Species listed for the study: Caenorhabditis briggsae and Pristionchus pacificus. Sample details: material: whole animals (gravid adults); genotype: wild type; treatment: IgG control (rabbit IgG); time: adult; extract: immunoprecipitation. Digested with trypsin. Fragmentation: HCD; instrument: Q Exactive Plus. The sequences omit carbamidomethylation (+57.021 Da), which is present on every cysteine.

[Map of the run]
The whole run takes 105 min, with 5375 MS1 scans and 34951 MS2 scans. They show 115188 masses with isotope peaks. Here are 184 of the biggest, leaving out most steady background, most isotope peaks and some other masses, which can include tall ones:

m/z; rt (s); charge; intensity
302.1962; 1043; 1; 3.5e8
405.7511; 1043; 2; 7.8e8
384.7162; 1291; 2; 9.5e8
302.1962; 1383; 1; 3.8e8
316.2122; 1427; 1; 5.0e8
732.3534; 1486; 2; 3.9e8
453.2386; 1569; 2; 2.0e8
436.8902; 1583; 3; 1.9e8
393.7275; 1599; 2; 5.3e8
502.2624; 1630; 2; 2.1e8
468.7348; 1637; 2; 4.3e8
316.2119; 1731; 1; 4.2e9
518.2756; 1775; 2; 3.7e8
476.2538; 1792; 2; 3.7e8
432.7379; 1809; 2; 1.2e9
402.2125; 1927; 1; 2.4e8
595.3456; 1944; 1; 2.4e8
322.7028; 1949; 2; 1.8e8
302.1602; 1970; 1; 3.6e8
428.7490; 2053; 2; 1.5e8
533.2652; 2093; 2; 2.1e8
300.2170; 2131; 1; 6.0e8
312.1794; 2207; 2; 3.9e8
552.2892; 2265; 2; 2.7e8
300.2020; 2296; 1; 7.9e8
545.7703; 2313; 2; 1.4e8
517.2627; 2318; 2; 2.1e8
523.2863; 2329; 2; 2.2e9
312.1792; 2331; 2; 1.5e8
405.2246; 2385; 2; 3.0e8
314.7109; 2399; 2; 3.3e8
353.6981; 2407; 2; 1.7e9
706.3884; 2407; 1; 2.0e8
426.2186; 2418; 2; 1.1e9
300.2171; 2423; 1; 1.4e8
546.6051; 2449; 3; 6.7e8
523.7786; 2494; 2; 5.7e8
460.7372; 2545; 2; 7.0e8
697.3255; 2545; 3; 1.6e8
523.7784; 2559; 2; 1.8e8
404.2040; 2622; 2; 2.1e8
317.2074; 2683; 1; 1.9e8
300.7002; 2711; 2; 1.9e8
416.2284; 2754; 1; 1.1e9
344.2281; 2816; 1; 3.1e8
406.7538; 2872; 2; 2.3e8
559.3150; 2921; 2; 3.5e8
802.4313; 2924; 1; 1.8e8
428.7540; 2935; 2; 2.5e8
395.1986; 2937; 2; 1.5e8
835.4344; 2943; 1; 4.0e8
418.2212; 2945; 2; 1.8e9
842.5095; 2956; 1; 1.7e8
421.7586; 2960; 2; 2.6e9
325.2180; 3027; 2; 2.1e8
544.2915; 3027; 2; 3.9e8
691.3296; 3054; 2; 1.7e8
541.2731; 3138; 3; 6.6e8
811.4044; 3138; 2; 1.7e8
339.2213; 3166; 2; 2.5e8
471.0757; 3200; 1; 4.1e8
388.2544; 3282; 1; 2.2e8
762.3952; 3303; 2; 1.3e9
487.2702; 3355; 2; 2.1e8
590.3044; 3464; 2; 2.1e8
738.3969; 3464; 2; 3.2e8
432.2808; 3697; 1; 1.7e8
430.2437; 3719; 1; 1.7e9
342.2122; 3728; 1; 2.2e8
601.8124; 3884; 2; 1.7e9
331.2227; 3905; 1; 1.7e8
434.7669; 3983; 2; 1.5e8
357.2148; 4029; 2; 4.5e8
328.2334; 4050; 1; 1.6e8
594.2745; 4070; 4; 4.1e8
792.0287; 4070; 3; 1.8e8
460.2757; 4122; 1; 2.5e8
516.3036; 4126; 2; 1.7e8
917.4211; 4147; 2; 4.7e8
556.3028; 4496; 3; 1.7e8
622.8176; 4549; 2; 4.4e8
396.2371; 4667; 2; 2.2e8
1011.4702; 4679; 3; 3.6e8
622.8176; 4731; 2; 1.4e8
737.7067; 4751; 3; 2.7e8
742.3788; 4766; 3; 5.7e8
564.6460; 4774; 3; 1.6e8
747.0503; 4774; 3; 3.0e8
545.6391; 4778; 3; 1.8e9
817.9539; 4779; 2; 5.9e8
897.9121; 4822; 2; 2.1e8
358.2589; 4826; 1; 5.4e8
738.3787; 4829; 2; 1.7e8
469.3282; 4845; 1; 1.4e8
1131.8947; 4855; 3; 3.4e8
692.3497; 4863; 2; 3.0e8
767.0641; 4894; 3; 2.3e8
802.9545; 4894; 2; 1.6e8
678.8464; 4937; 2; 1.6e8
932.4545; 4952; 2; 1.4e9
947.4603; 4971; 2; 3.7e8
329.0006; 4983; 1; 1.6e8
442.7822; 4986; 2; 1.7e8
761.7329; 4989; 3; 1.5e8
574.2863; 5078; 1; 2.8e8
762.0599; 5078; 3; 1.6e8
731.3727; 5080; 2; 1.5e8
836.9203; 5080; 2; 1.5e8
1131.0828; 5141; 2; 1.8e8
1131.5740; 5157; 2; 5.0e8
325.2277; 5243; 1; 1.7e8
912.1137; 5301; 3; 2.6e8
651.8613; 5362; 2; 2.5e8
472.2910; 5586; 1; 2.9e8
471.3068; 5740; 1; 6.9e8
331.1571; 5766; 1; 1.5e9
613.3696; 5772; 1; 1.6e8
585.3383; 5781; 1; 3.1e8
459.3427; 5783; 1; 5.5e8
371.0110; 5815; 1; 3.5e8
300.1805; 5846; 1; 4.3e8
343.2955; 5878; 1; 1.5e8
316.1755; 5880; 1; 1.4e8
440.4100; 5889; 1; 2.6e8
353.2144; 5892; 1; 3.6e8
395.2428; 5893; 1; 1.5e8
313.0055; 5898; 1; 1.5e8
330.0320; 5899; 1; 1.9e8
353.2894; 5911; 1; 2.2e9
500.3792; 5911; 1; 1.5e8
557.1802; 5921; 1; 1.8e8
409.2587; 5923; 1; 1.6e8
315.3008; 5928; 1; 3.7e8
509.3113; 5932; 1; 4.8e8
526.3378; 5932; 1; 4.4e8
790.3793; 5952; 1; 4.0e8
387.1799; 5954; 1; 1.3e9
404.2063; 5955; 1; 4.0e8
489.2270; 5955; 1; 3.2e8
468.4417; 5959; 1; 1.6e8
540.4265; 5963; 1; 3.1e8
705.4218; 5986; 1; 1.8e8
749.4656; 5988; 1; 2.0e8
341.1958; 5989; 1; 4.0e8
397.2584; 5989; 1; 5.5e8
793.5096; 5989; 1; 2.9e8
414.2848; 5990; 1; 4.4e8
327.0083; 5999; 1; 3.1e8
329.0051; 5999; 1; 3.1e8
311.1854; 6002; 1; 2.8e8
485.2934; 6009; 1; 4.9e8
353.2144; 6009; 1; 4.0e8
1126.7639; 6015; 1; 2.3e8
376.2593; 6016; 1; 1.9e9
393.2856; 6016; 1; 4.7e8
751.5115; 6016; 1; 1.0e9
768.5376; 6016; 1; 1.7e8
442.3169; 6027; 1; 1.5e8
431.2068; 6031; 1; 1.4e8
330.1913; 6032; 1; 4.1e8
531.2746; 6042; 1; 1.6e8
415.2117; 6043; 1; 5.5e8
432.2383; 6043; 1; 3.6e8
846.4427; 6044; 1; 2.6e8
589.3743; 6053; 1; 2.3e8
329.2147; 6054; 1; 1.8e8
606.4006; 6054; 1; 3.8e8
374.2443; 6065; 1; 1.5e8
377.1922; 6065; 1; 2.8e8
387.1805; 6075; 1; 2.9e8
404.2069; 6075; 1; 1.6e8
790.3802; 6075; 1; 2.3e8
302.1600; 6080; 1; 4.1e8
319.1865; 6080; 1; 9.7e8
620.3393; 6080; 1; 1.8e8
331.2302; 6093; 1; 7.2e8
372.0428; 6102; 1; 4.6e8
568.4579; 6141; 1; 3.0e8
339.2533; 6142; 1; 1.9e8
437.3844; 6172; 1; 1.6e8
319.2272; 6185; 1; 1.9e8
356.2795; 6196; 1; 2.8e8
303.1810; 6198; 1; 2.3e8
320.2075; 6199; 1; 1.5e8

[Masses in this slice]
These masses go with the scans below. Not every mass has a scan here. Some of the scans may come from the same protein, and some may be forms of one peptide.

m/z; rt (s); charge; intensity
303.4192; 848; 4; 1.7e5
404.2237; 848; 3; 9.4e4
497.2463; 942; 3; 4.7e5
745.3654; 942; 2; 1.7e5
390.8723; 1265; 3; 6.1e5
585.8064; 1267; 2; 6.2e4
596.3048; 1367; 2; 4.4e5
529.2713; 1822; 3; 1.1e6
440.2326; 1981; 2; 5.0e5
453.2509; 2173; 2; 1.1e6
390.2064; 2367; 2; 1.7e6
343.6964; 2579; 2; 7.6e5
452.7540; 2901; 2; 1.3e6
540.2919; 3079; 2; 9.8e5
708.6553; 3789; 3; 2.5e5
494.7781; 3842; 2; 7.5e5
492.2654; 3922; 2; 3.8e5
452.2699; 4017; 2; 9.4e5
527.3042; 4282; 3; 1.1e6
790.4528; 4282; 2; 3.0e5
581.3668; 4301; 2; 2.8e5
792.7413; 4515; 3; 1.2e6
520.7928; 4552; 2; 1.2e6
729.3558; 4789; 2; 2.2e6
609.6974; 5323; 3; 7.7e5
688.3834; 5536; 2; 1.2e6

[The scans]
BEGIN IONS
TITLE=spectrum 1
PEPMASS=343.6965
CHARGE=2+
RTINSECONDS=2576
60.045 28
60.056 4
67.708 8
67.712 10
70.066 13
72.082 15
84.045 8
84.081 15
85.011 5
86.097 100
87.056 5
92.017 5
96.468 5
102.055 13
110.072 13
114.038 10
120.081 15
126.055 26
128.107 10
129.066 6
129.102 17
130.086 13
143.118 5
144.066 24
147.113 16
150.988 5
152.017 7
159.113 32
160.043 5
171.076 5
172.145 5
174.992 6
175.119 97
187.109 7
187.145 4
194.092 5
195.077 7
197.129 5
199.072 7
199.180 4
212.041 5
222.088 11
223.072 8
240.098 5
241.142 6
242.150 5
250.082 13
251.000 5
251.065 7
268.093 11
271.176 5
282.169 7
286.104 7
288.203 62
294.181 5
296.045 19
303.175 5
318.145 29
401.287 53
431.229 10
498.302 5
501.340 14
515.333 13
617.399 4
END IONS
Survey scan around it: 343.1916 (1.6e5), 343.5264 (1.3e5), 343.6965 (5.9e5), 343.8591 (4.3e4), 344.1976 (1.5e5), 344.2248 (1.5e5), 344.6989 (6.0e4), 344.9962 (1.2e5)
Matches: no reliable match

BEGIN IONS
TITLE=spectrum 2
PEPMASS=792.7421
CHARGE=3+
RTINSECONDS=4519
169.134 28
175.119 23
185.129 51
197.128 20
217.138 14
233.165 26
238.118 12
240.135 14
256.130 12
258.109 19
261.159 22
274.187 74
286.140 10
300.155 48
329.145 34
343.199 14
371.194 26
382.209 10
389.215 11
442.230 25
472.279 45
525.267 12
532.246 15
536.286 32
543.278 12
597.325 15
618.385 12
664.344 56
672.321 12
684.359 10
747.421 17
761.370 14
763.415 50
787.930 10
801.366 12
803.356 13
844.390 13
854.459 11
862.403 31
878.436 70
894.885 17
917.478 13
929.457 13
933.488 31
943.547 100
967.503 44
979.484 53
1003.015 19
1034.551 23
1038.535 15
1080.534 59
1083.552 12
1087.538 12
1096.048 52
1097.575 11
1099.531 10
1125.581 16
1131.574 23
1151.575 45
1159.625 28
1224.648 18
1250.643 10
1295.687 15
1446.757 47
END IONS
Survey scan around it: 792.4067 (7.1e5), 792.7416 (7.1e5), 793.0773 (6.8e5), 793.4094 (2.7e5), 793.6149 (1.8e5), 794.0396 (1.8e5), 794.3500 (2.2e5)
Matches: {"IADAATEEKPVVATTDVQFDVR at M+1": "high"}
Marked peaks: 274.187 [y2], 878.436 [y7], 1080.534 [y9], 664.344 [y5], 979.484 [y8], 1096.048 [y20 2+], 185.129 [b2], 763.415 [y6], 300.155 [b3], 1446.757 [y13], 1151.575 [y10], 967.503 [y17 2+], 329.145 [internal ADAA], 536.286 [y4], 169.134 [internal PV-CO], 371.194 [b4], 442.230 [b5], 1131.574 [y21 2+], 175.119 [y1], 197.128 [internal PV], 1003.015 [y18 2+], 258.109 [internal ADA], 1224.648 [b12], 1125.581 [b11], 1295.687 [b13], 1038.535 [y19 2+], 343.199 [a4], 929.457 [b9], 672.321 [b7], 801.366 [b8], 543.278 [b6], 525.267 [b6-H2O], 1087.538 [y20-NH3 2+], 389.215 [y3], 787.930 [y14 2+], 1250.643 [y11], 382.209 [y6 2+]

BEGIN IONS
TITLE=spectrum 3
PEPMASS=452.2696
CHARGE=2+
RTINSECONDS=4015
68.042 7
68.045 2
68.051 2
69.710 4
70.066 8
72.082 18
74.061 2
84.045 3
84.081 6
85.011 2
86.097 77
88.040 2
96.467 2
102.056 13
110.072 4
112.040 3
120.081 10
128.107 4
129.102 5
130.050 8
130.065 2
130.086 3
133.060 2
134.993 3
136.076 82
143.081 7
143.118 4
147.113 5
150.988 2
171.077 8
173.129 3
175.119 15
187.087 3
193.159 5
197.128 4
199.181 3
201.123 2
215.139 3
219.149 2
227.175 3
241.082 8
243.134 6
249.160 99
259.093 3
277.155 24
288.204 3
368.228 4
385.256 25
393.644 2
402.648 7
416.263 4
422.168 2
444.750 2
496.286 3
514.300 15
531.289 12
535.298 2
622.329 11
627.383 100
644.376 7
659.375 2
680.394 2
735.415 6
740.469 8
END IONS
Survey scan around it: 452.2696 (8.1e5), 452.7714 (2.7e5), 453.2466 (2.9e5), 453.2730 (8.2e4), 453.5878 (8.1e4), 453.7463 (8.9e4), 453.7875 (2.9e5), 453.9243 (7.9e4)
Matches: {"YILEPIR": "high"}
Marked peaks: 627.383 [y5], 249.160 [a2], 136.076 [immonium Y], 86.097 [immonium L/I], 385.256 [y3], 277.155 [b2], 175.119 [y1], 514.300 [y4], 102.056 [immonium E], 70.066 [immonium P], 740.469 [y6], 243.134 [internal LE], 368.228 [y3-NH3], 199.181 [internal IL-CO], 288.204 [y2], 84.045 [immonium E-H2O], 215.139 [internal LE-CO], 496.286 [y4-H2O], 227.175 [internal IL]

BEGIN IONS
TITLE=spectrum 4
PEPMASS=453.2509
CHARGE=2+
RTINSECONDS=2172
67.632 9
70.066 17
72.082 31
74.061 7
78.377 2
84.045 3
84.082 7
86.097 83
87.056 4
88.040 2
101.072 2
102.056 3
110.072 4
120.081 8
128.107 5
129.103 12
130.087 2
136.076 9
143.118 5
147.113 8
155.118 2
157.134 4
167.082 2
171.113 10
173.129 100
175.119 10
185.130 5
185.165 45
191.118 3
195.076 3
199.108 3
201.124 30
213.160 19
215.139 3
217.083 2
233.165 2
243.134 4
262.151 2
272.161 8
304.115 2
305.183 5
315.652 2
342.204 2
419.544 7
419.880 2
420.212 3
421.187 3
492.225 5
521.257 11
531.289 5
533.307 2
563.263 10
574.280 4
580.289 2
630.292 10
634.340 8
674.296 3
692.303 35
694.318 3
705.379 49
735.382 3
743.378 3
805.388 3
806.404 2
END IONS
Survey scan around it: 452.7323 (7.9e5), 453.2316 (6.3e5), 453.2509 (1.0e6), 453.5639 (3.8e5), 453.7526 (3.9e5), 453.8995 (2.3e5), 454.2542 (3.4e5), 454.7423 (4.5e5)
Matches: {"SIAITDSAK": "high"}
Marked peaks: 173.129 [a2], 86.097 [immonium L/I], 705.379 [y7], 201.124 [b2], 129.103 [y1-H2O], 521.257 [y5], 272.161 [b3], 634.340 [y6], 147.113 [y1], 84.082 [immonium K-NH3], 74.061 [immonium T], 305.183 [y3], 185.130 [internal IA], 157.134 [internal IA-CO], 215.139 [internal IT], 420.212 [y4], 130.087 [y1-NH3], 88.040 [immonium D], 217.083 [internal TD], 304.115 [internal TDS]

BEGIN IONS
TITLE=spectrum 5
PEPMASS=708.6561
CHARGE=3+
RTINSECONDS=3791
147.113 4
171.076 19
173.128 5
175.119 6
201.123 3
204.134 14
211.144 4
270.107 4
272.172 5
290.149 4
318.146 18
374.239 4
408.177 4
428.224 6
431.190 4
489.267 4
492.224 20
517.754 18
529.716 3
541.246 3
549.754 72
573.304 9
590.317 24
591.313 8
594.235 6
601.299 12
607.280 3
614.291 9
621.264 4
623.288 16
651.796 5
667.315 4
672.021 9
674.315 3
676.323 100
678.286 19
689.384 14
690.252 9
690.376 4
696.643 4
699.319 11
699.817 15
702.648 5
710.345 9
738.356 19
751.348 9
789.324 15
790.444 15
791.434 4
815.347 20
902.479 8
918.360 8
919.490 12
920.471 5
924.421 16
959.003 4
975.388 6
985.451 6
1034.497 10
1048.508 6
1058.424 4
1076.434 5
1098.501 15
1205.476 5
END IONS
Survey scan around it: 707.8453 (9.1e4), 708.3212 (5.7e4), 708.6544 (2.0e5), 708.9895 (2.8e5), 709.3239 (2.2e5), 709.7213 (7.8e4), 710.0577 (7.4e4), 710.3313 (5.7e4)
Matches: {"KDDDSEVEGTEETVTDAVGK": "high"}
Marked peaks: 590.317 [y6], 171.076 [b3-H2O 2+], 790.444 [y8], 789.324 [b7], 204.134 [y2], 689.384 [y7], 919.490 [y9], 690.252 [b6], 918.360 [b8], 594.235 [b11-H2O 2+], 975.388 [b9], 1048.508 [y10], 1205.476 [b11], 702.648 [p-H2O 3+], 1076.434 [b10], 147.113 [y1], 489.267 [y5], 1058.424 [b10-H2O], 374.239 [y4], 529.716 [b10-H2O 2+]

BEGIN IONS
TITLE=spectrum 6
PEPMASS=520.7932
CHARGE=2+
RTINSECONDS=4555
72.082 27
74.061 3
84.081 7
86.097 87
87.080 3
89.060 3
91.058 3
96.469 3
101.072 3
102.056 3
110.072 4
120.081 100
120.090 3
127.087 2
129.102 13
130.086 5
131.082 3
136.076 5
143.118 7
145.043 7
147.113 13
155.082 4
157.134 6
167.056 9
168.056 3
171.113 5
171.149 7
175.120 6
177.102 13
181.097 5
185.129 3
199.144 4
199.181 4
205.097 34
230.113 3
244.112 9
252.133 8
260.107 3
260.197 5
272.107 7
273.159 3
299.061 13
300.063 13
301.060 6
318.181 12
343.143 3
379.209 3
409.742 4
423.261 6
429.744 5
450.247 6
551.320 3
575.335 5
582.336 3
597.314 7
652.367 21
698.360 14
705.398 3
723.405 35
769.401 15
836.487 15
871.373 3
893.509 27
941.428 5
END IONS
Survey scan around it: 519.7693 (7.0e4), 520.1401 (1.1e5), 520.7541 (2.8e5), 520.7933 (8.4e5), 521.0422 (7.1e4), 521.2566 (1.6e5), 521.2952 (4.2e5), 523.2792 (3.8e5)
Matches: {"FGLATQYLK": "high"}
Marked peaks: 120.081 [immonium F], 86.097 [immonium L/I], 723.405 [y6], 205.097 [b2], 893.509 [y8], 652.367 [y5], 836.487 [y7], 129.102 [y1-H2O], 177.102 [a2], 147.113 [y1], 318.181 [b3], 143.118 [internal GL-CO], 84.081 [immonium K-NH3], 423.261 [y3], 157.134 [internal LA-CO], 260.197 [y2], 136.076 [immonium Y], 171.113 [internal GL], 130.086 [y1-NH3], 409.742 [y7-H2O 2+], 551.320 [y4], 705.398 [y6-H2O], 185.129 [internal LA], 101.072 [immonium Q], 74.061 [immonium T], 230.113 [internal TQ]

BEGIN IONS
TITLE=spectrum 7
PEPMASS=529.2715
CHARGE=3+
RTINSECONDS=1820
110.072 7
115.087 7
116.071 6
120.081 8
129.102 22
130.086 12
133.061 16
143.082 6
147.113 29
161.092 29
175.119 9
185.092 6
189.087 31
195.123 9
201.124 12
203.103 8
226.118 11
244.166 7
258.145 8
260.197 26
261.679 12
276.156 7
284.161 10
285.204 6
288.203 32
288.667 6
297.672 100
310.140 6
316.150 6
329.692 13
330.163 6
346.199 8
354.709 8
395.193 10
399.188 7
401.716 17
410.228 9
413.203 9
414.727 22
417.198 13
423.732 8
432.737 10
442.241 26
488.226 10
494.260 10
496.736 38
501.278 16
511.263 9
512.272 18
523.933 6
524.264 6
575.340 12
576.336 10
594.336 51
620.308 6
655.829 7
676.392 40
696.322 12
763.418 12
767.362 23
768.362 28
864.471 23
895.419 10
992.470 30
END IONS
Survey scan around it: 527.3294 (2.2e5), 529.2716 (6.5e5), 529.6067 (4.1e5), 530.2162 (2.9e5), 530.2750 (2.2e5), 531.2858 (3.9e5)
Matches: {"RKPPDPQADSFAEK": "high"}
Marked peaks: 297.672 [b5 2+], 594.336 [b5], 496.736 [y9 2+], 992.470 [y9], 147.113 [y1], 767.362 [y7], 129.102 [y1-H2O], 401.716 [b7-NH3 2+], 696.322 [y6], 130.086 [y1-NH3], 226.118 [internal PQ], 494.260 [y4], 895.419 [y8], 488.226 [y9-NH3 2+], 410.228 [b7 2+], 120.081 [immonium F], 258.145 [y2-H2O], 346.199 [b6 2+], 655.829 [b12 2+], 276.156 [y2], 620.308 [b11 2+], 310.140 [internal PPD], 330.163 [y3-NH3], 285.204 [b2], 288.667 [b5-H2O 2+]

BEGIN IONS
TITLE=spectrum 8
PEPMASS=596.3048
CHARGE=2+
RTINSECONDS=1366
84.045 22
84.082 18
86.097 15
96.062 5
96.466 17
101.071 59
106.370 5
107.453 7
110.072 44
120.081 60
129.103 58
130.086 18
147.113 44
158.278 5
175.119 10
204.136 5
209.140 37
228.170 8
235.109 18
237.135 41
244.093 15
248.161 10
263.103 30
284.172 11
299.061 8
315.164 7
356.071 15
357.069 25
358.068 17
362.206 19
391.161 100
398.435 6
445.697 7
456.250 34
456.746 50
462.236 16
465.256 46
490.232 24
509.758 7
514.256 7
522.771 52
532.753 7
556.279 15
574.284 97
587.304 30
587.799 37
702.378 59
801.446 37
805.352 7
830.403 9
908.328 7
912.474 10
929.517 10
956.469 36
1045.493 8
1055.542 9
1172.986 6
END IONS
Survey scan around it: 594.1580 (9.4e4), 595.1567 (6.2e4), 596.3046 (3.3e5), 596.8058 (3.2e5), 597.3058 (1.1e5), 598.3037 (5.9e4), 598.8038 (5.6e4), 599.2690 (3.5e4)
Matches: {"FDQVKPDNTK": "high"}
Marked peaks: 391.161 [b3], 574.284 [y5], 120.081 [immonium F], 702.378 [y6], 101.071 [immonium Q], 129.103 [y1-H2O], 522.771 [y9 2+], 456.746 [y8-NH3 2+], 465.256 [y8 2+], 147.113 [y1], 801.446 [y7], 456.250 [y8-H2O 2+], 587.304 [p-H2O 2+], 263.103 [b2], 490.232 [b4], 84.045 [immonium Q-NH3], 362.206 [y3], 84.082 [immonium K-NH3], 235.109 [a2], 130.086 [y1-NH3], 462.236 [a4], 556.279 [y5-H2O], 244.093 [internal DQ], 929.517 [y8], 912.474 [y8-NH3], 248.161 [y2], 830.403 [b7], 228.170 [internal VK], 1045.493 [b9], 514.256 [y9-NH3 2+]

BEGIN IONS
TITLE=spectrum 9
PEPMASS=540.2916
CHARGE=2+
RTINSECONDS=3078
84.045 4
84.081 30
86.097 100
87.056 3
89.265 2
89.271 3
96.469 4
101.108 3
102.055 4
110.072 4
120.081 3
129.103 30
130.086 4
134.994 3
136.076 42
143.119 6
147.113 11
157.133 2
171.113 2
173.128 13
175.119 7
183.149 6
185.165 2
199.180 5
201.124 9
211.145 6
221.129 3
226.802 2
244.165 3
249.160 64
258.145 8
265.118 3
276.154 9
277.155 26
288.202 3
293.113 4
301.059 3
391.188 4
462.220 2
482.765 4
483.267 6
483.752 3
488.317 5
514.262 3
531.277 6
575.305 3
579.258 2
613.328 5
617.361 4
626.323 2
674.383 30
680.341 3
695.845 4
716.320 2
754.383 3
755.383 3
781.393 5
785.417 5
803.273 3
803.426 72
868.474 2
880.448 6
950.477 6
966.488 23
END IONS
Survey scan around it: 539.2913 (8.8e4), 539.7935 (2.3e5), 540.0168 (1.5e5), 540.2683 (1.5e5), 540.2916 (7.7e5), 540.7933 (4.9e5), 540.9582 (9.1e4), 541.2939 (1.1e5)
Matches: {"IYEGETVIR": "high"}
Marked peaks: 86.097 [immonium L/I], 803.426 [y7], 249.160 [a2], 136.076 [immonium Y], 674.383 [y6], 277.155 [b2], 966.488 [y8], 173.128 [internal TV-CO], 201.124 [internal TV], 175.119 [y1], 785.417 [y7-H2O], 488.317 [y4], 293.113 [internal YE], 102.055 [immonium E], 84.045 [immonium E-H2O], 617.361 [y5], 265.118 [internal YE-CO], 483.752 [y8 2+], 288.202 [y2]
Further peaks fit a co-eluting peptide: ERVEVINQAESSVHDTESK, 4+, precursor 540.02. Ions: 147.113 [y1], 514.262 [b4], 579.258 [y5], 613.328 [b5], 716.320 [y6]

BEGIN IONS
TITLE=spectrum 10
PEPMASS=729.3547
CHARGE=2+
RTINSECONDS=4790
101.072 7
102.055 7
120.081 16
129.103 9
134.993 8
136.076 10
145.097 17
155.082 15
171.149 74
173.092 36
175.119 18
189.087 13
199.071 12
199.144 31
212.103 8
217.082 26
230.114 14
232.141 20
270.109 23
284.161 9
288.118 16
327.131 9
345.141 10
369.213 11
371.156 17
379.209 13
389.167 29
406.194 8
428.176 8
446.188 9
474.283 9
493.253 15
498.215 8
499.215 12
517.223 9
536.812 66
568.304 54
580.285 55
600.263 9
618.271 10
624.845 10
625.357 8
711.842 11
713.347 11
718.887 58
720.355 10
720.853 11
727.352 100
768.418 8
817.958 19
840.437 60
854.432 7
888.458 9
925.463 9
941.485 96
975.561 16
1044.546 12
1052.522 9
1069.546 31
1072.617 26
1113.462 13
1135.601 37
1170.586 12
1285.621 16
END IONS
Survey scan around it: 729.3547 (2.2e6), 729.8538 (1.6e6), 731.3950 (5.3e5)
Matches: {"ATDTQTLFSNFGR": "high"}
Marked peaks: 727.352 [y6], 941.485 [y8], 840.437 [y7], 580.285 [y5], 173.092 [b2], 1069.546 [y9], 389.167 [b4], 217.082 [internal TD], 270.109 [b3-H2O], 232.141 [y2], 175.119 [y1], 371.156 [b4-H2O], 145.097 [a2], 120.081 [immonium F], 288.118 [b3], 1285.621 [y11], 493.253 [y4], 155.082 [b2-H2O], 230.114 [internal TQ], 189.087 [internal TD-CO], 379.209 [y3], 199.071 [internal TD-H2O], 499.215 [b5-H2O], 1170.586 [y10], 713.347 [b7-H2O], 720.853 [p-H2O 2+ isotope], 720.355 [p-H2O 2+], 345.141 [internal DTQ], 618.271 [b6], 1052.522 [y9-NH3], 327.131 [internal DTQ-H2O], 600.263 [b6-H2O], 446.188 [internal TDTQ], 517.223 [b5], 212.103 [internal TQ-H2O], 101.072 [immonium Q]

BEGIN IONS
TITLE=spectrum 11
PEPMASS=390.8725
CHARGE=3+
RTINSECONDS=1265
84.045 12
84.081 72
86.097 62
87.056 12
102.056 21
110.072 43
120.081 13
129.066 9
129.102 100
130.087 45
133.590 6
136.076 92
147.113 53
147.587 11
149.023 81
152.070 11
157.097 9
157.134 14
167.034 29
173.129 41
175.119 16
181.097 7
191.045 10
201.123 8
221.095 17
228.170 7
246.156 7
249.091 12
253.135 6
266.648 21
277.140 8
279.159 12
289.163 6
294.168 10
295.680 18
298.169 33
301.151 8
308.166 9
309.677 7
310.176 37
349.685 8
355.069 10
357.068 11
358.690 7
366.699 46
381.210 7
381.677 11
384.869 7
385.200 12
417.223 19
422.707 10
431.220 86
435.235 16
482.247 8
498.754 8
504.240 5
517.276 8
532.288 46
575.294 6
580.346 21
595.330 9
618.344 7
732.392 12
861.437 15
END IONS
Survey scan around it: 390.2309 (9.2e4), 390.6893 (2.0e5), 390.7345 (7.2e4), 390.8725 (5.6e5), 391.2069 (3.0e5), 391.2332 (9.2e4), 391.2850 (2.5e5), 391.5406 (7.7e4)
Matches: {"HRPNLNEYK": "high"}
Marked peaks: 129.102 [y1-H2O], 136.076 [immonium Y], 431.220 [b7 2+], 84.081 [immonium K-NH3], 86.097 [immonium L/I], 147.113 [y1], 366.699 [b6 2+], 130.087 [y1-NH3], 110.072 [immonium H], 310.176 [y2], 102.056 [immonium E], 861.437 [b7], 87.056 [immonium N], 732.392 [b6], 385.200 [p-NH3 3+], 84.045 [immonium E-H2O], 147.587 [b2 2+], 422.707 [b7-NH3 2+], 294.168 [b2], 277.140 [b2-NH3], 517.276 [y8 2+], 618.344 [b5], 309.677 [b5 2+], 384.869 [p-H2O 3+], 253.135 [b4 2+], 504.240 [b8-NH3 2+]

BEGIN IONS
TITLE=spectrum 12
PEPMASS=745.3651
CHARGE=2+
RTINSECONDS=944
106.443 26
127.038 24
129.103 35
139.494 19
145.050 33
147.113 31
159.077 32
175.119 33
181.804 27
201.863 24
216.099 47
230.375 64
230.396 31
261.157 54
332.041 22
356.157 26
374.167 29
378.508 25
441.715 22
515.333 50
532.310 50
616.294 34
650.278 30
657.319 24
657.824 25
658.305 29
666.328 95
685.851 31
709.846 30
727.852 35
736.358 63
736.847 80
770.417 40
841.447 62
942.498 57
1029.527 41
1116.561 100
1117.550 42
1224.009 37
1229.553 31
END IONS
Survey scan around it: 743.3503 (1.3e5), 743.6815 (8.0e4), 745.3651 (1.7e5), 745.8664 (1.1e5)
Matches: {"ASSQSSTATHSALNK": "high"}
Marked peaks: 1116.561 [y11], 666.328 [y13 2+], 736.847 [p-NH3 2+], 736.358 [p-H2O 2+], 841.447 [y8], 942.498 [y9], 261.157 [y2], 532.310 [y5], 216.099 [internal SQ], 1029.527 [y10], 770.417 [y7], 129.103 [y1-H2O], 159.077 [b2], 147.113 [y1], 1229.553 [b13], 709.846 [y14 2+], 374.167 [b4], 356.157 [b4-H2O], 657.824 [y13-NH3 2+], 657.319 [y13-H2O 2+]

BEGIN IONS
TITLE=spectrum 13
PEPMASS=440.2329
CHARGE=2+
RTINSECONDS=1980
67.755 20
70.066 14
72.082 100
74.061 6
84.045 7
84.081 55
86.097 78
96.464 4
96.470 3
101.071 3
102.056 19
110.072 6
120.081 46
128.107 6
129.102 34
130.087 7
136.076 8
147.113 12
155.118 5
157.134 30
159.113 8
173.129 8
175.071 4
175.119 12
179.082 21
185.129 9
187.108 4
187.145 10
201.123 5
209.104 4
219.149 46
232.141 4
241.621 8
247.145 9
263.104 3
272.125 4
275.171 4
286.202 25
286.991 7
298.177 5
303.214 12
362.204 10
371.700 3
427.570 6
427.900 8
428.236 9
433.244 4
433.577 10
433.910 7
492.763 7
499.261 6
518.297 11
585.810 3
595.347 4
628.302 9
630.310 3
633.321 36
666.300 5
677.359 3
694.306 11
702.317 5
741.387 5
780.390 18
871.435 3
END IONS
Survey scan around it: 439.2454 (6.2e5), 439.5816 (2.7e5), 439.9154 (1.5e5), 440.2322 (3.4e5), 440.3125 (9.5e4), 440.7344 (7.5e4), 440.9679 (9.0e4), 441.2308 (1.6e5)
Matches: {"VFDGVSQK": "fairly high"}
Marked peaks: 72.082 [immonium V], 84.081 [immonium K-NH3], 219.149 [a2], 120.081 [immonium F], 633.321 [y6], 129.102 [y1-H2O], 780.390 [y7], 147.113 [y1], 518.297 [y5], 362.204 [y3], 247.145 [b2], 84.045 [immonium Q-NH3], 130.087 [y1-NH3], 272.125 [internal DGV], 275.171 [y2], 101.071 [immonium Q]

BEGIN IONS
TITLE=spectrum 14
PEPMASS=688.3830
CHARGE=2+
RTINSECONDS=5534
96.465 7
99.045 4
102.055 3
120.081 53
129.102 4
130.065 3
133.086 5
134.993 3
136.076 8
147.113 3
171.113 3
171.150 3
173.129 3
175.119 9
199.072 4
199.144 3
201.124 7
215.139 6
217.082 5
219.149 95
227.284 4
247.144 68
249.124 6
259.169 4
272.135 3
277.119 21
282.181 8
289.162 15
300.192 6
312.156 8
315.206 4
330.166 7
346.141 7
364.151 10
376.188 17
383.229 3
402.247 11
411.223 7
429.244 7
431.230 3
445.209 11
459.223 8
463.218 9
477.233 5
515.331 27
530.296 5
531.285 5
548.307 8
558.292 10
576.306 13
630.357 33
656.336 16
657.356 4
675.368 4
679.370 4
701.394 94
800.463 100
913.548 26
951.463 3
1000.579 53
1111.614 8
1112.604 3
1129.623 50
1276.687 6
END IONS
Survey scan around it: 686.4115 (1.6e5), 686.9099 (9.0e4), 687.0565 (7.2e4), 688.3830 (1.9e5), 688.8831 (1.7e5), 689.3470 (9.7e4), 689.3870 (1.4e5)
Matches: {"VFESLVADLLNR": "high"}
Marked peaks: 800.463 [y7], 219.149 [a2], 701.394 [y6], 247.144 [b2], 1000.579 [y9], 120.081 [immonium F], 1129.623 [y10], 630.357 [y5], 515.331 [y4], 913.548 [y8], 277.119 [internal FE], 376.188 [b3], 289.162 [y2], 576.306 [b5], 402.247 [y3], 445.209 [b4-H2O], 558.292 [b5-H2O], 364.151 [internal FES], 175.119 [y1], 463.218 [b4], 282.181 [internal SLV-H2O], 548.307 [a5], 312.156 [internal ESL-H2O], 1111.614 [y10-H2O], 346.141 [internal FES-H2O], 330.166 [internal ESL], 201.124 [internal SL], 249.124 [internal FE-CO], 300.192 [internal SLV], 1276.687 [y11], 477.233 [internal FESL], 217.082 [internal ES], 657.356 [b6-H2O], 199.072 [internal ES-H2O], 675.368 [b6], 1112.604 [y10-NH3], 102.055 [immonium E], 272.135 [y2-NH3], 171.113 [internal VA], 173.129 [internal SL-CO]

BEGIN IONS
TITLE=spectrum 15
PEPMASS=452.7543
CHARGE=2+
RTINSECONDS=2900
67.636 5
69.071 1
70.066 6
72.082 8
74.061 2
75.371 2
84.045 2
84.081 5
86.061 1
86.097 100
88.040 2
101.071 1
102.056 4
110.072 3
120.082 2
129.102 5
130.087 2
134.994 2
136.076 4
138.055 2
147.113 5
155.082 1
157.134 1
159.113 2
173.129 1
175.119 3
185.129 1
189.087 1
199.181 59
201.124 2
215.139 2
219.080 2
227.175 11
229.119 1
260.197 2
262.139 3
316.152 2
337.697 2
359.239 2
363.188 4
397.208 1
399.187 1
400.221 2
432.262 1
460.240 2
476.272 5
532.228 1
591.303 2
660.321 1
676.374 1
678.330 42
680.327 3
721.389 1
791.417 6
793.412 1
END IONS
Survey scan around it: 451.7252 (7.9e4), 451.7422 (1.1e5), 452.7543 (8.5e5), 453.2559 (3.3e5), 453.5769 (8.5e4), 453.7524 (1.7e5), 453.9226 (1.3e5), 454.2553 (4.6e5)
Matches: {"LISDLTDK": "high"}
Marked peaks: 86.097 [immonium L/I], 199.181 [a2], 678.330 [y6], 227.175 [b2], 791.417 [y7], 129.102 [y1-H2O], 476.272 [y4], 147.113 [y1], 84.081 [immonium K-NH3], 363.188 [y3], 262.139 [y2], 316.152 [internal ISD], 215.139 [internal LT], 591.303 [y5], 74.061 [immonium T], 201.124 [internal IS], 88.040 [immonium D], 130.087 [y1-NH3], 229.119 [internal DL], 660.321 [y6-H2O], 173.129 [internal IS-CO]

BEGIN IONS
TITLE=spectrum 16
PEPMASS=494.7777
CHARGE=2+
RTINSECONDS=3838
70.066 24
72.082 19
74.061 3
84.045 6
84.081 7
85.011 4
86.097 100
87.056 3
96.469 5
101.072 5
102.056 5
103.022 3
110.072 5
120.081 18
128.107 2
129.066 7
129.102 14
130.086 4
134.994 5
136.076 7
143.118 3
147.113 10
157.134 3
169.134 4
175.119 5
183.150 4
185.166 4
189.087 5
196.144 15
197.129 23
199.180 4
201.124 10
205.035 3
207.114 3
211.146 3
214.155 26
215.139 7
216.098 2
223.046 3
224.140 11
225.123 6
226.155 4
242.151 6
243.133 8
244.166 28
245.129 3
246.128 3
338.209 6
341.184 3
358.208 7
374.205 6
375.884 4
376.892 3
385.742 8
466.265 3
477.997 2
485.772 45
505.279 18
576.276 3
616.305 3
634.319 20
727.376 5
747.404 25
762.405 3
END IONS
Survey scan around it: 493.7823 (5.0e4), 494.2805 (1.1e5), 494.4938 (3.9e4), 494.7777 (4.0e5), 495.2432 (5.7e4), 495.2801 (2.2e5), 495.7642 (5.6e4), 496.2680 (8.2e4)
Matches: {"QILEFNPK": "high"}
Marked peaks: 86.097 [immonium L/I], 485.772 [p-H2O 2+], 244.166 [y2], 214.155 [a2], 747.404 [y6], 70.066 [immonium P], 634.319 [y5], 505.279 [y4], 120.081 [immonium F], 129.102 [y1-H2O], 224.140 [b2-H2O], 147.113 [y1], 243.133 [internal LE], 215.139 [internal LE-CO], 84.081 [immonium K-NH3], 358.208 [y3], 374.205 [y6 2+], 338.209 [b3-NH3], 84.045 [immonium E-H2O], 242.151 [b2], 225.123 [b2-NH3], 727.376 [b6-H2O], 101.072 [a1], 102.056 [immonium E], 226.155 [y2-H2O], 130.086 [y1-NH3], 616.305 [y5-H2O], 341.184 [y3-NH3], 87.056 [immonium N], 466.265 [b4-H2O]

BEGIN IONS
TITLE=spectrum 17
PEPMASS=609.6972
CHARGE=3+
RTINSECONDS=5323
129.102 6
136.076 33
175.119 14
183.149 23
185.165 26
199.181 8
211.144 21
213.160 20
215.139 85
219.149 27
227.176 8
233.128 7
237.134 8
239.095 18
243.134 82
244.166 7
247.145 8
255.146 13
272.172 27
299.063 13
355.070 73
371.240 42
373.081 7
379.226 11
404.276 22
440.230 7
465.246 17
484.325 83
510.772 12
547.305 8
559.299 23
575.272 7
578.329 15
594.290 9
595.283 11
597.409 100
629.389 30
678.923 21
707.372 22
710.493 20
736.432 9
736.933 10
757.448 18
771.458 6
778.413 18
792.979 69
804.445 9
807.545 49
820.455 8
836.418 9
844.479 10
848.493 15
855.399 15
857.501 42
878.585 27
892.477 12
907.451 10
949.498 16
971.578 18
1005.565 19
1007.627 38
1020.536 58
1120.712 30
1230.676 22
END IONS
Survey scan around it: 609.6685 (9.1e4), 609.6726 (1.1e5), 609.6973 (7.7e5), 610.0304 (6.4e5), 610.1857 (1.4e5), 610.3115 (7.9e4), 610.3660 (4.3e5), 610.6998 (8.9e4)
Matches: {"IELDVHLEAPIILVPR": "high"}
Marked peaks: 597.409 [y5], 215.139 [a2], 484.325 [y4], 243.134 [b2], 792.979 [y14 2+], 1020.536 [b9], 807.545 [y7], 371.240 [y3], 857.501 [y15 2+], 1007.627 [y9], 1120.712 [y10], 629.389 [y11 2+], 272.172 [y2], 878.585 [y8], 185.165 [internal LV-CO], 183.149 [internal PI-CO], 559.299 [b10 2+], 404.276 [y7 2+], 707.372 [b6], 1230.676 [b11], 211.144 [internal PI], 678.923 [y12 2+], 213.160 [internal LV], 710.493 [y6], 465.246 [internal LDVH], 949.498 [b8], 848.493 [y15-H2O 2+], 175.119 [y1], 255.146 [y2-NH3], 510.772 [b9 2+], 736.933 [y13 2+ isotope], 736.432 [y13 2+], 820.455 [b7], 227.176 [internal II], 237.134 [internal VH], 199.181 [internal II-CO]

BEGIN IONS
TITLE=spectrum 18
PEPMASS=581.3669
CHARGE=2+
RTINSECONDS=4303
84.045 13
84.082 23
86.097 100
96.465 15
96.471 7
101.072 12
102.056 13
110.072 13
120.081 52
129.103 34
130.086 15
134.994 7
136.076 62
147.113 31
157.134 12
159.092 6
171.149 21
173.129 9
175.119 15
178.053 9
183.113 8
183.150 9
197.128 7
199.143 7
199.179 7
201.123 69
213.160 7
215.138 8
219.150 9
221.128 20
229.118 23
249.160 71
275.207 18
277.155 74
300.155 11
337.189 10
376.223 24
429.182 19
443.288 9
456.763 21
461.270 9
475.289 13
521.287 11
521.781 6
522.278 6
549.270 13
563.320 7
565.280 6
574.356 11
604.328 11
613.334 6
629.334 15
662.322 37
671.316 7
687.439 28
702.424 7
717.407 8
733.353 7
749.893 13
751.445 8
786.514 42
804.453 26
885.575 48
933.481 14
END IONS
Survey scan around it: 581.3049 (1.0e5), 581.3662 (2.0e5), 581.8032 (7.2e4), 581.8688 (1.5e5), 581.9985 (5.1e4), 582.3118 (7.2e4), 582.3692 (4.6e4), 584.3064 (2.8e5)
Matches: {"YLVVLLADKK": "high"}
Marked peaks: 86.097 [immonium L/I], 277.155 [b2], 249.160 [a2], 136.076 [immonium Y], 885.575 [y8], 786.514 [y7], 129.103 [y1-H2O], 147.113 [y1], 687.439 [y6], 376.223 [b3], 84.082 [immonium K-NH3], 171.149 [internal VV-CO], 275.207 [y2], 130.086 [y1-NH3], 475.289 [b4], 574.356 [y5], 300.155 [internal LAD], 461.270 [y4], 443.288 [y8 2+], 199.143 [internal VV], 213.160 [internal LV]

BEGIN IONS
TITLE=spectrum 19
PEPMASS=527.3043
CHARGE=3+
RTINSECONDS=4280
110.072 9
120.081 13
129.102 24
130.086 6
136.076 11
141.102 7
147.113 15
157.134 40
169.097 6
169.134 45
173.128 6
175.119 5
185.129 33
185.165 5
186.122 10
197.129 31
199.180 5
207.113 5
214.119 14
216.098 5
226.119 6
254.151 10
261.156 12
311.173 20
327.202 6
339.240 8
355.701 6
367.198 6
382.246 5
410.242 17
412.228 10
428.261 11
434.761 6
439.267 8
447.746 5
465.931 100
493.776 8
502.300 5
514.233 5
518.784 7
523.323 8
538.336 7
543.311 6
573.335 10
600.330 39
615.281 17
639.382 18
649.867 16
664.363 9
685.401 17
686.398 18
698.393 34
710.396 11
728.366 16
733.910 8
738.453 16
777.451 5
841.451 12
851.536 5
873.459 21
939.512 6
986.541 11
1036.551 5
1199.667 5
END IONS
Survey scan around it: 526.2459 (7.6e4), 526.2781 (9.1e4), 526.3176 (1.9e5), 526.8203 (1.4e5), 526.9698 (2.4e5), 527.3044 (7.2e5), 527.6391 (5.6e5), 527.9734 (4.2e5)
Matches: {"IAPVNVIYHAAAVNK": "high"}
Marked peaks: 465.931 [y13 3+], 157.134 [a2], 600.330 [y11 2+], 698.393 [y13 2+], 185.129 [b2], 129.102 [y1-H2O], 873.459 [y8], 311.173 [internal PVN], 410.242 [internal PVNV], 649.867 [y12 2+], 147.113 [y1], 214.119 [internal AAA], 261.156 [y2], 710.396 [y7], 136.076 [immonium Y], 986.541 [y9], 573.335 [y6], 110.072 [immonium H], 733.910 [y14 2+], 493.776 [y9 2+], 523.323 [internal PVNVI], 130.086 [y1-NH3], 355.701 [y7 2+], 327.202 [internal NVI], 543.311 [y10 2+], 502.300 [y5], 1199.667 [y11]

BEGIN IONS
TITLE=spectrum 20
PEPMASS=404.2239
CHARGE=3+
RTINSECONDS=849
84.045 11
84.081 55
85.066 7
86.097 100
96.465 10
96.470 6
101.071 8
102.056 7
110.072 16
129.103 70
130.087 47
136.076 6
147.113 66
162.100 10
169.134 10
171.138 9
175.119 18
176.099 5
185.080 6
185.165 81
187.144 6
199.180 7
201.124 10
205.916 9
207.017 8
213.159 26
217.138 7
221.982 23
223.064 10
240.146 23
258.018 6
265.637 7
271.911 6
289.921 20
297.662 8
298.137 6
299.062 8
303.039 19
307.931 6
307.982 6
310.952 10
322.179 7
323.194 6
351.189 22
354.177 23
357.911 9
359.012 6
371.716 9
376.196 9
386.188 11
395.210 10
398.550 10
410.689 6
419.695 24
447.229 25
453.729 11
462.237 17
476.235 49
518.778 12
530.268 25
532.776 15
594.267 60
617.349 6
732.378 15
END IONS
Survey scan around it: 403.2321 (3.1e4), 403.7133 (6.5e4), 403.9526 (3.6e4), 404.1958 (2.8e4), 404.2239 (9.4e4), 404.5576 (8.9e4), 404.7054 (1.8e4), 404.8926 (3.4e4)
Matches: {"RGHKDEDLIK": "high"}
Marked peaks: 86.097 [immonium L/I], 129.103 [y1-H2O], 147.113 [y1], 84.081 [immonium K-NH3], 476.235 [b8 2+], 130.087 [y1-NH3], 419.695 [b7 2+], 240.146 [b4 2+], 351.189 [b3], 110.072 [immonium H], 532.776 [b9 2+], 732.378 [y6], 518.778 [y9-H2O 2+], 84.045 [immonium E-H2O], 398.550 [p-NH3 3+], 297.662 [b5 2+], 102.056 [immonium E], 323.194 [a3], 410.689 [b7-H2O 2+], 617.349 [y5], 187.144 [y3 2+], 176.099 [b3 2+]

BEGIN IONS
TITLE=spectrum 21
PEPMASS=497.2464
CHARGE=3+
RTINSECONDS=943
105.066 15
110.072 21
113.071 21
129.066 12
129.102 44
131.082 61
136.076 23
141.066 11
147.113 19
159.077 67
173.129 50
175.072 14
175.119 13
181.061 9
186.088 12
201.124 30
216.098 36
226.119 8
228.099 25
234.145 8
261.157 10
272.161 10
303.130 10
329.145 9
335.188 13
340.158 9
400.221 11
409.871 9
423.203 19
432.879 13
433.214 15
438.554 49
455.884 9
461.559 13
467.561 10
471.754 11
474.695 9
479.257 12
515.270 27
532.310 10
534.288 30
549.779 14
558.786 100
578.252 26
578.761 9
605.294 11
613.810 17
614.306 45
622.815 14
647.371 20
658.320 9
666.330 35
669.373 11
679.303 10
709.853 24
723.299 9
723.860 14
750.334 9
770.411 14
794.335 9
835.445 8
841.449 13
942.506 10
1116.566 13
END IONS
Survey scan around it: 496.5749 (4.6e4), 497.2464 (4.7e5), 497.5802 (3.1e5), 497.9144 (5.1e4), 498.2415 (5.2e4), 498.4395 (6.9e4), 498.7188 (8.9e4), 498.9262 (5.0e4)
Same neutral mass as scan 12, at another charge and at about the same time. Shared peaks include scan 12's y2, y5, y7, y8, y9, y11, y13 2+ and y14 2+.
Matches: {"ASSQSSTATHSALNK": "high"}
Marked peaks: 558.786 [y11 2+], 159.077 [b2], 131.082 [y2 2+], 614.306 [y12-NH3 2+], 129.102 [y1-H2O], 216.098 [internal SQ], 666.330 [y13 2+], 515.270 [y10 2+], 228.099 [b3-H2O], 709.853 [y14 2+], 110.072 [immonium H], 147.113 [y1], 613.810 [y12-H2O 2+], 175.072 [internal SS], 549.779 [y11-H2O 2+], 770.411 [y7], 622.815 [y12 2+], 841.449 [y8], 1116.566 [y11], 335.188 [y6 2+], 471.754 [y9 2+], 141.066 [b2-H2O], 669.373 [y6], 303.130 [internal SSQ], 272.161 [internal SAL], 261.157 [y2], 532.310 [y5], 942.506 [y9]

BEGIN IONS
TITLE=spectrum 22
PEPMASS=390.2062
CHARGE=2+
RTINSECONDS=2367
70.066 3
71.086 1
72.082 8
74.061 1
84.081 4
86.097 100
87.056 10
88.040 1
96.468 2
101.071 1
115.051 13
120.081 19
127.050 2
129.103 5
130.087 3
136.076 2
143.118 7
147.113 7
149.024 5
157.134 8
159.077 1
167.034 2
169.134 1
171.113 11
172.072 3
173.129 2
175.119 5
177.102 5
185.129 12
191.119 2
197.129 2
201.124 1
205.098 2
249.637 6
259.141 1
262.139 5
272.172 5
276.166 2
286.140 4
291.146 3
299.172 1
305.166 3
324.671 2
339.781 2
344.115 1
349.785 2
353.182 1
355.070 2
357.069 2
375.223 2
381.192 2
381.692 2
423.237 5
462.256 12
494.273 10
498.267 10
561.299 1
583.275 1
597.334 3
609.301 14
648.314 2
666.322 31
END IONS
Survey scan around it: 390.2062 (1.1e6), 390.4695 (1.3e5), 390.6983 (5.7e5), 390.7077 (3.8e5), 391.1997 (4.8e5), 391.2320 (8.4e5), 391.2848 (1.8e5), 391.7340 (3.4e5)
Matches: {"LGDAFTR": "high"}
Marked peaks: 86.097 [immonium L/I], 666.322 [y6], 120.081 [immonium F], 609.301 [y5], 171.113 [b2], 494.273 [y4], 143.118 [a2], 423.237 [y3], 175.119 [y1], 286.140 [b3], 276.166 [y2], 381.692 [p-NH3 2+], 648.314 [y6-H2O], 88.040 [immonium D], 74.061 [immonium T], 259.141 [y2-NH3]

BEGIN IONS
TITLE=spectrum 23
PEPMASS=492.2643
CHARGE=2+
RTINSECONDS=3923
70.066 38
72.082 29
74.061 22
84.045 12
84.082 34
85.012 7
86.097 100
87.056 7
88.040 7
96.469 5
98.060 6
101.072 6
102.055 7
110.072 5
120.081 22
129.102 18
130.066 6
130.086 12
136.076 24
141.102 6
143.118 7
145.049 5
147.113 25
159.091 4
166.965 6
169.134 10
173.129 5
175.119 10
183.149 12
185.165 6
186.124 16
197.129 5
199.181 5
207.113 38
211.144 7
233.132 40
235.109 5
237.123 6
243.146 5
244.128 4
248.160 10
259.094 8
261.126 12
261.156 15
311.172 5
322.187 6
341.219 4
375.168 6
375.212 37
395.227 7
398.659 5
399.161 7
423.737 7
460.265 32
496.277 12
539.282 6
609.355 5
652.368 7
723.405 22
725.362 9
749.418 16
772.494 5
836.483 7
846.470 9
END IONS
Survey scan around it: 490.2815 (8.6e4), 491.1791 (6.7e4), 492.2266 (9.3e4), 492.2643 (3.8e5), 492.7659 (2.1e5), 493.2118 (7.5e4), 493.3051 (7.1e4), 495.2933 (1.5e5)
Matches: {"M[Oxidation]LNITFTK": "fairly high"}
Marked peaks: 86.097 [immonium L/I], 233.132 [a2], 84.082 [immonium K-NH3], 460.265 [p-CH4SO 2+], 147.113 [y1], 74.061 [immonium T], 723.405 [y6], 120.081 [immonium F], 129.102 [y1-H2O], 496.277 [y4], 261.126 [b2], 130.086 [y1-NH3], 248.160 [y2], 87.056 [immonium N], 395.227 [y3], 836.483 [y7], 375.168 [b3], 197.129 [b2-CH4SO], 311.172 [b3-CH4SO], 609.355 [y5], 341.219 [internal LNI]

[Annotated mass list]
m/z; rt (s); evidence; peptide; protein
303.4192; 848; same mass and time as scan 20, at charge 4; RGHKDEDLIK; Uncharacterized protein (A0A8R1Z6F4)
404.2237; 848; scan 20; RGHKDEDLIK; Uncharacterized protein (A0A8R1Z6F4)
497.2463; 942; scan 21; ASSQSSTATHSALNK; VWFA domain-containing protein (A0A2A6B5L6)
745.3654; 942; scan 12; ASSQSSTATHSALNK; VWFA domain-containing protein (A0A2A6B5L6)
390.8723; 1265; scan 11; HRPNLNEYK; Uncharacterized protein (A0A8R1Z6F4)
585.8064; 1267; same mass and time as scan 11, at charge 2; HRPNLNEYK; Uncharacterized protein (A0A8R1Z6F4)
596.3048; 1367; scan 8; FDQVKPDNTK; Uncharacterized protein (A0A8R1Z6F4)
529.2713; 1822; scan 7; RKPPDPQADSFAEK; Uncharacterized protein (A0A8R1Z6F4)
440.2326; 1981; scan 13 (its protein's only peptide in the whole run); VFDGVSQK; Cbd-1 (A0A2A6C343) (rests on one peptide)
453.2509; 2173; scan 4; SIAITDSAK; Uncharacterized protein (A0A8R1Z6F4)
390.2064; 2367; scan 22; LGDAFTR; Uncharacterized protein (A0A8R1Z6F4)
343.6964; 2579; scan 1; unknown; -
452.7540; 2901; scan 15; LISDLTDK; Uncharacterized protein (A0A8R1Z6F4)
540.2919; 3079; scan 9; IYEGETVIR; VWFA domain-containing protein (A0A2A6B5L6)
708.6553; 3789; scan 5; KDDDSEVEGTEETVTDAVGK; Uncharacterized protein (A0A8R1Z6F4)
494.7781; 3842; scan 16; QILEFNPK; Uncharacterized protein (A0A8R1Z6F4)
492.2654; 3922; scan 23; M[Oxidation]LNITFTK; Uncharacterized protein (A0A8R1Z6F4)
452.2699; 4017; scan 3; YILEPIR; Uncharacterized protein (A0A8R1Z6F4)
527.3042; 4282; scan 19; IAPVNVIYHAAAVNK; Uncharacterized protein (A0A8R1Z6F4)
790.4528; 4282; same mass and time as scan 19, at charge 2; IAPVNVIYHAAAVNK; Uncharacterized protein (A0A8R1Z6F4)
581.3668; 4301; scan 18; YLVVLLADKK; Uncharacterized protein (A0A2A6BGX4)
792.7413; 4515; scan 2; IADAATEEKPVVATTDVQFDVR at M+1; Uncharacterized protein (A0A8R1Z6F4)
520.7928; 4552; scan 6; FGLATQYLK; Uncharacterized protein (A0A8R1Z6F4)
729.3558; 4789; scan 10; ATDTQTLFSNFGR; Uncharacterized protein (A0A2A6BGX4)
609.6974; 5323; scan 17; IELDVHLEAPIILVPR; Uncharacterized protein (A0A8R1Z6F4)
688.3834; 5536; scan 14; VFESLVADLLNR; Uncharacterized protein (A0A8R1Z6F4)

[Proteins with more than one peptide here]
- Scans 2, 3, 4, 5, 6, 7, 8, 11, 14, 15, 16, 17, 19, 20, 22 and 23: 16 peptides of Uncharacterized protein (WBGene00282326, A0A8R1Z6F4, Pristionchus pacificus). These scans cover residues 2-13, 126-139, 219-226, 248-254, 308-325, 577-591, 978-997, 1087-1095, 1199-1214, 1375-1396, 1461-1470, 1843-1850, 1859-1865, 1973-1980 and 2491-2500 of its 3192 residues.
- Scans 9, 12 and 21: 2 peptides of VWFA domain-containing protein (WBGene00112213, A0A2A6B5L6, Pristionchus pacificus). These scans cover residues 932-940 and 1309-1323 of its 6898 residues.
- Scans 10 and 18: 2 peptides of Uncharacterized protein (WBGene00281833, A0A2A6BGX4, Pristionchus pacificus). These scans cover residues 12-24 and 231-240 of its 248 residues.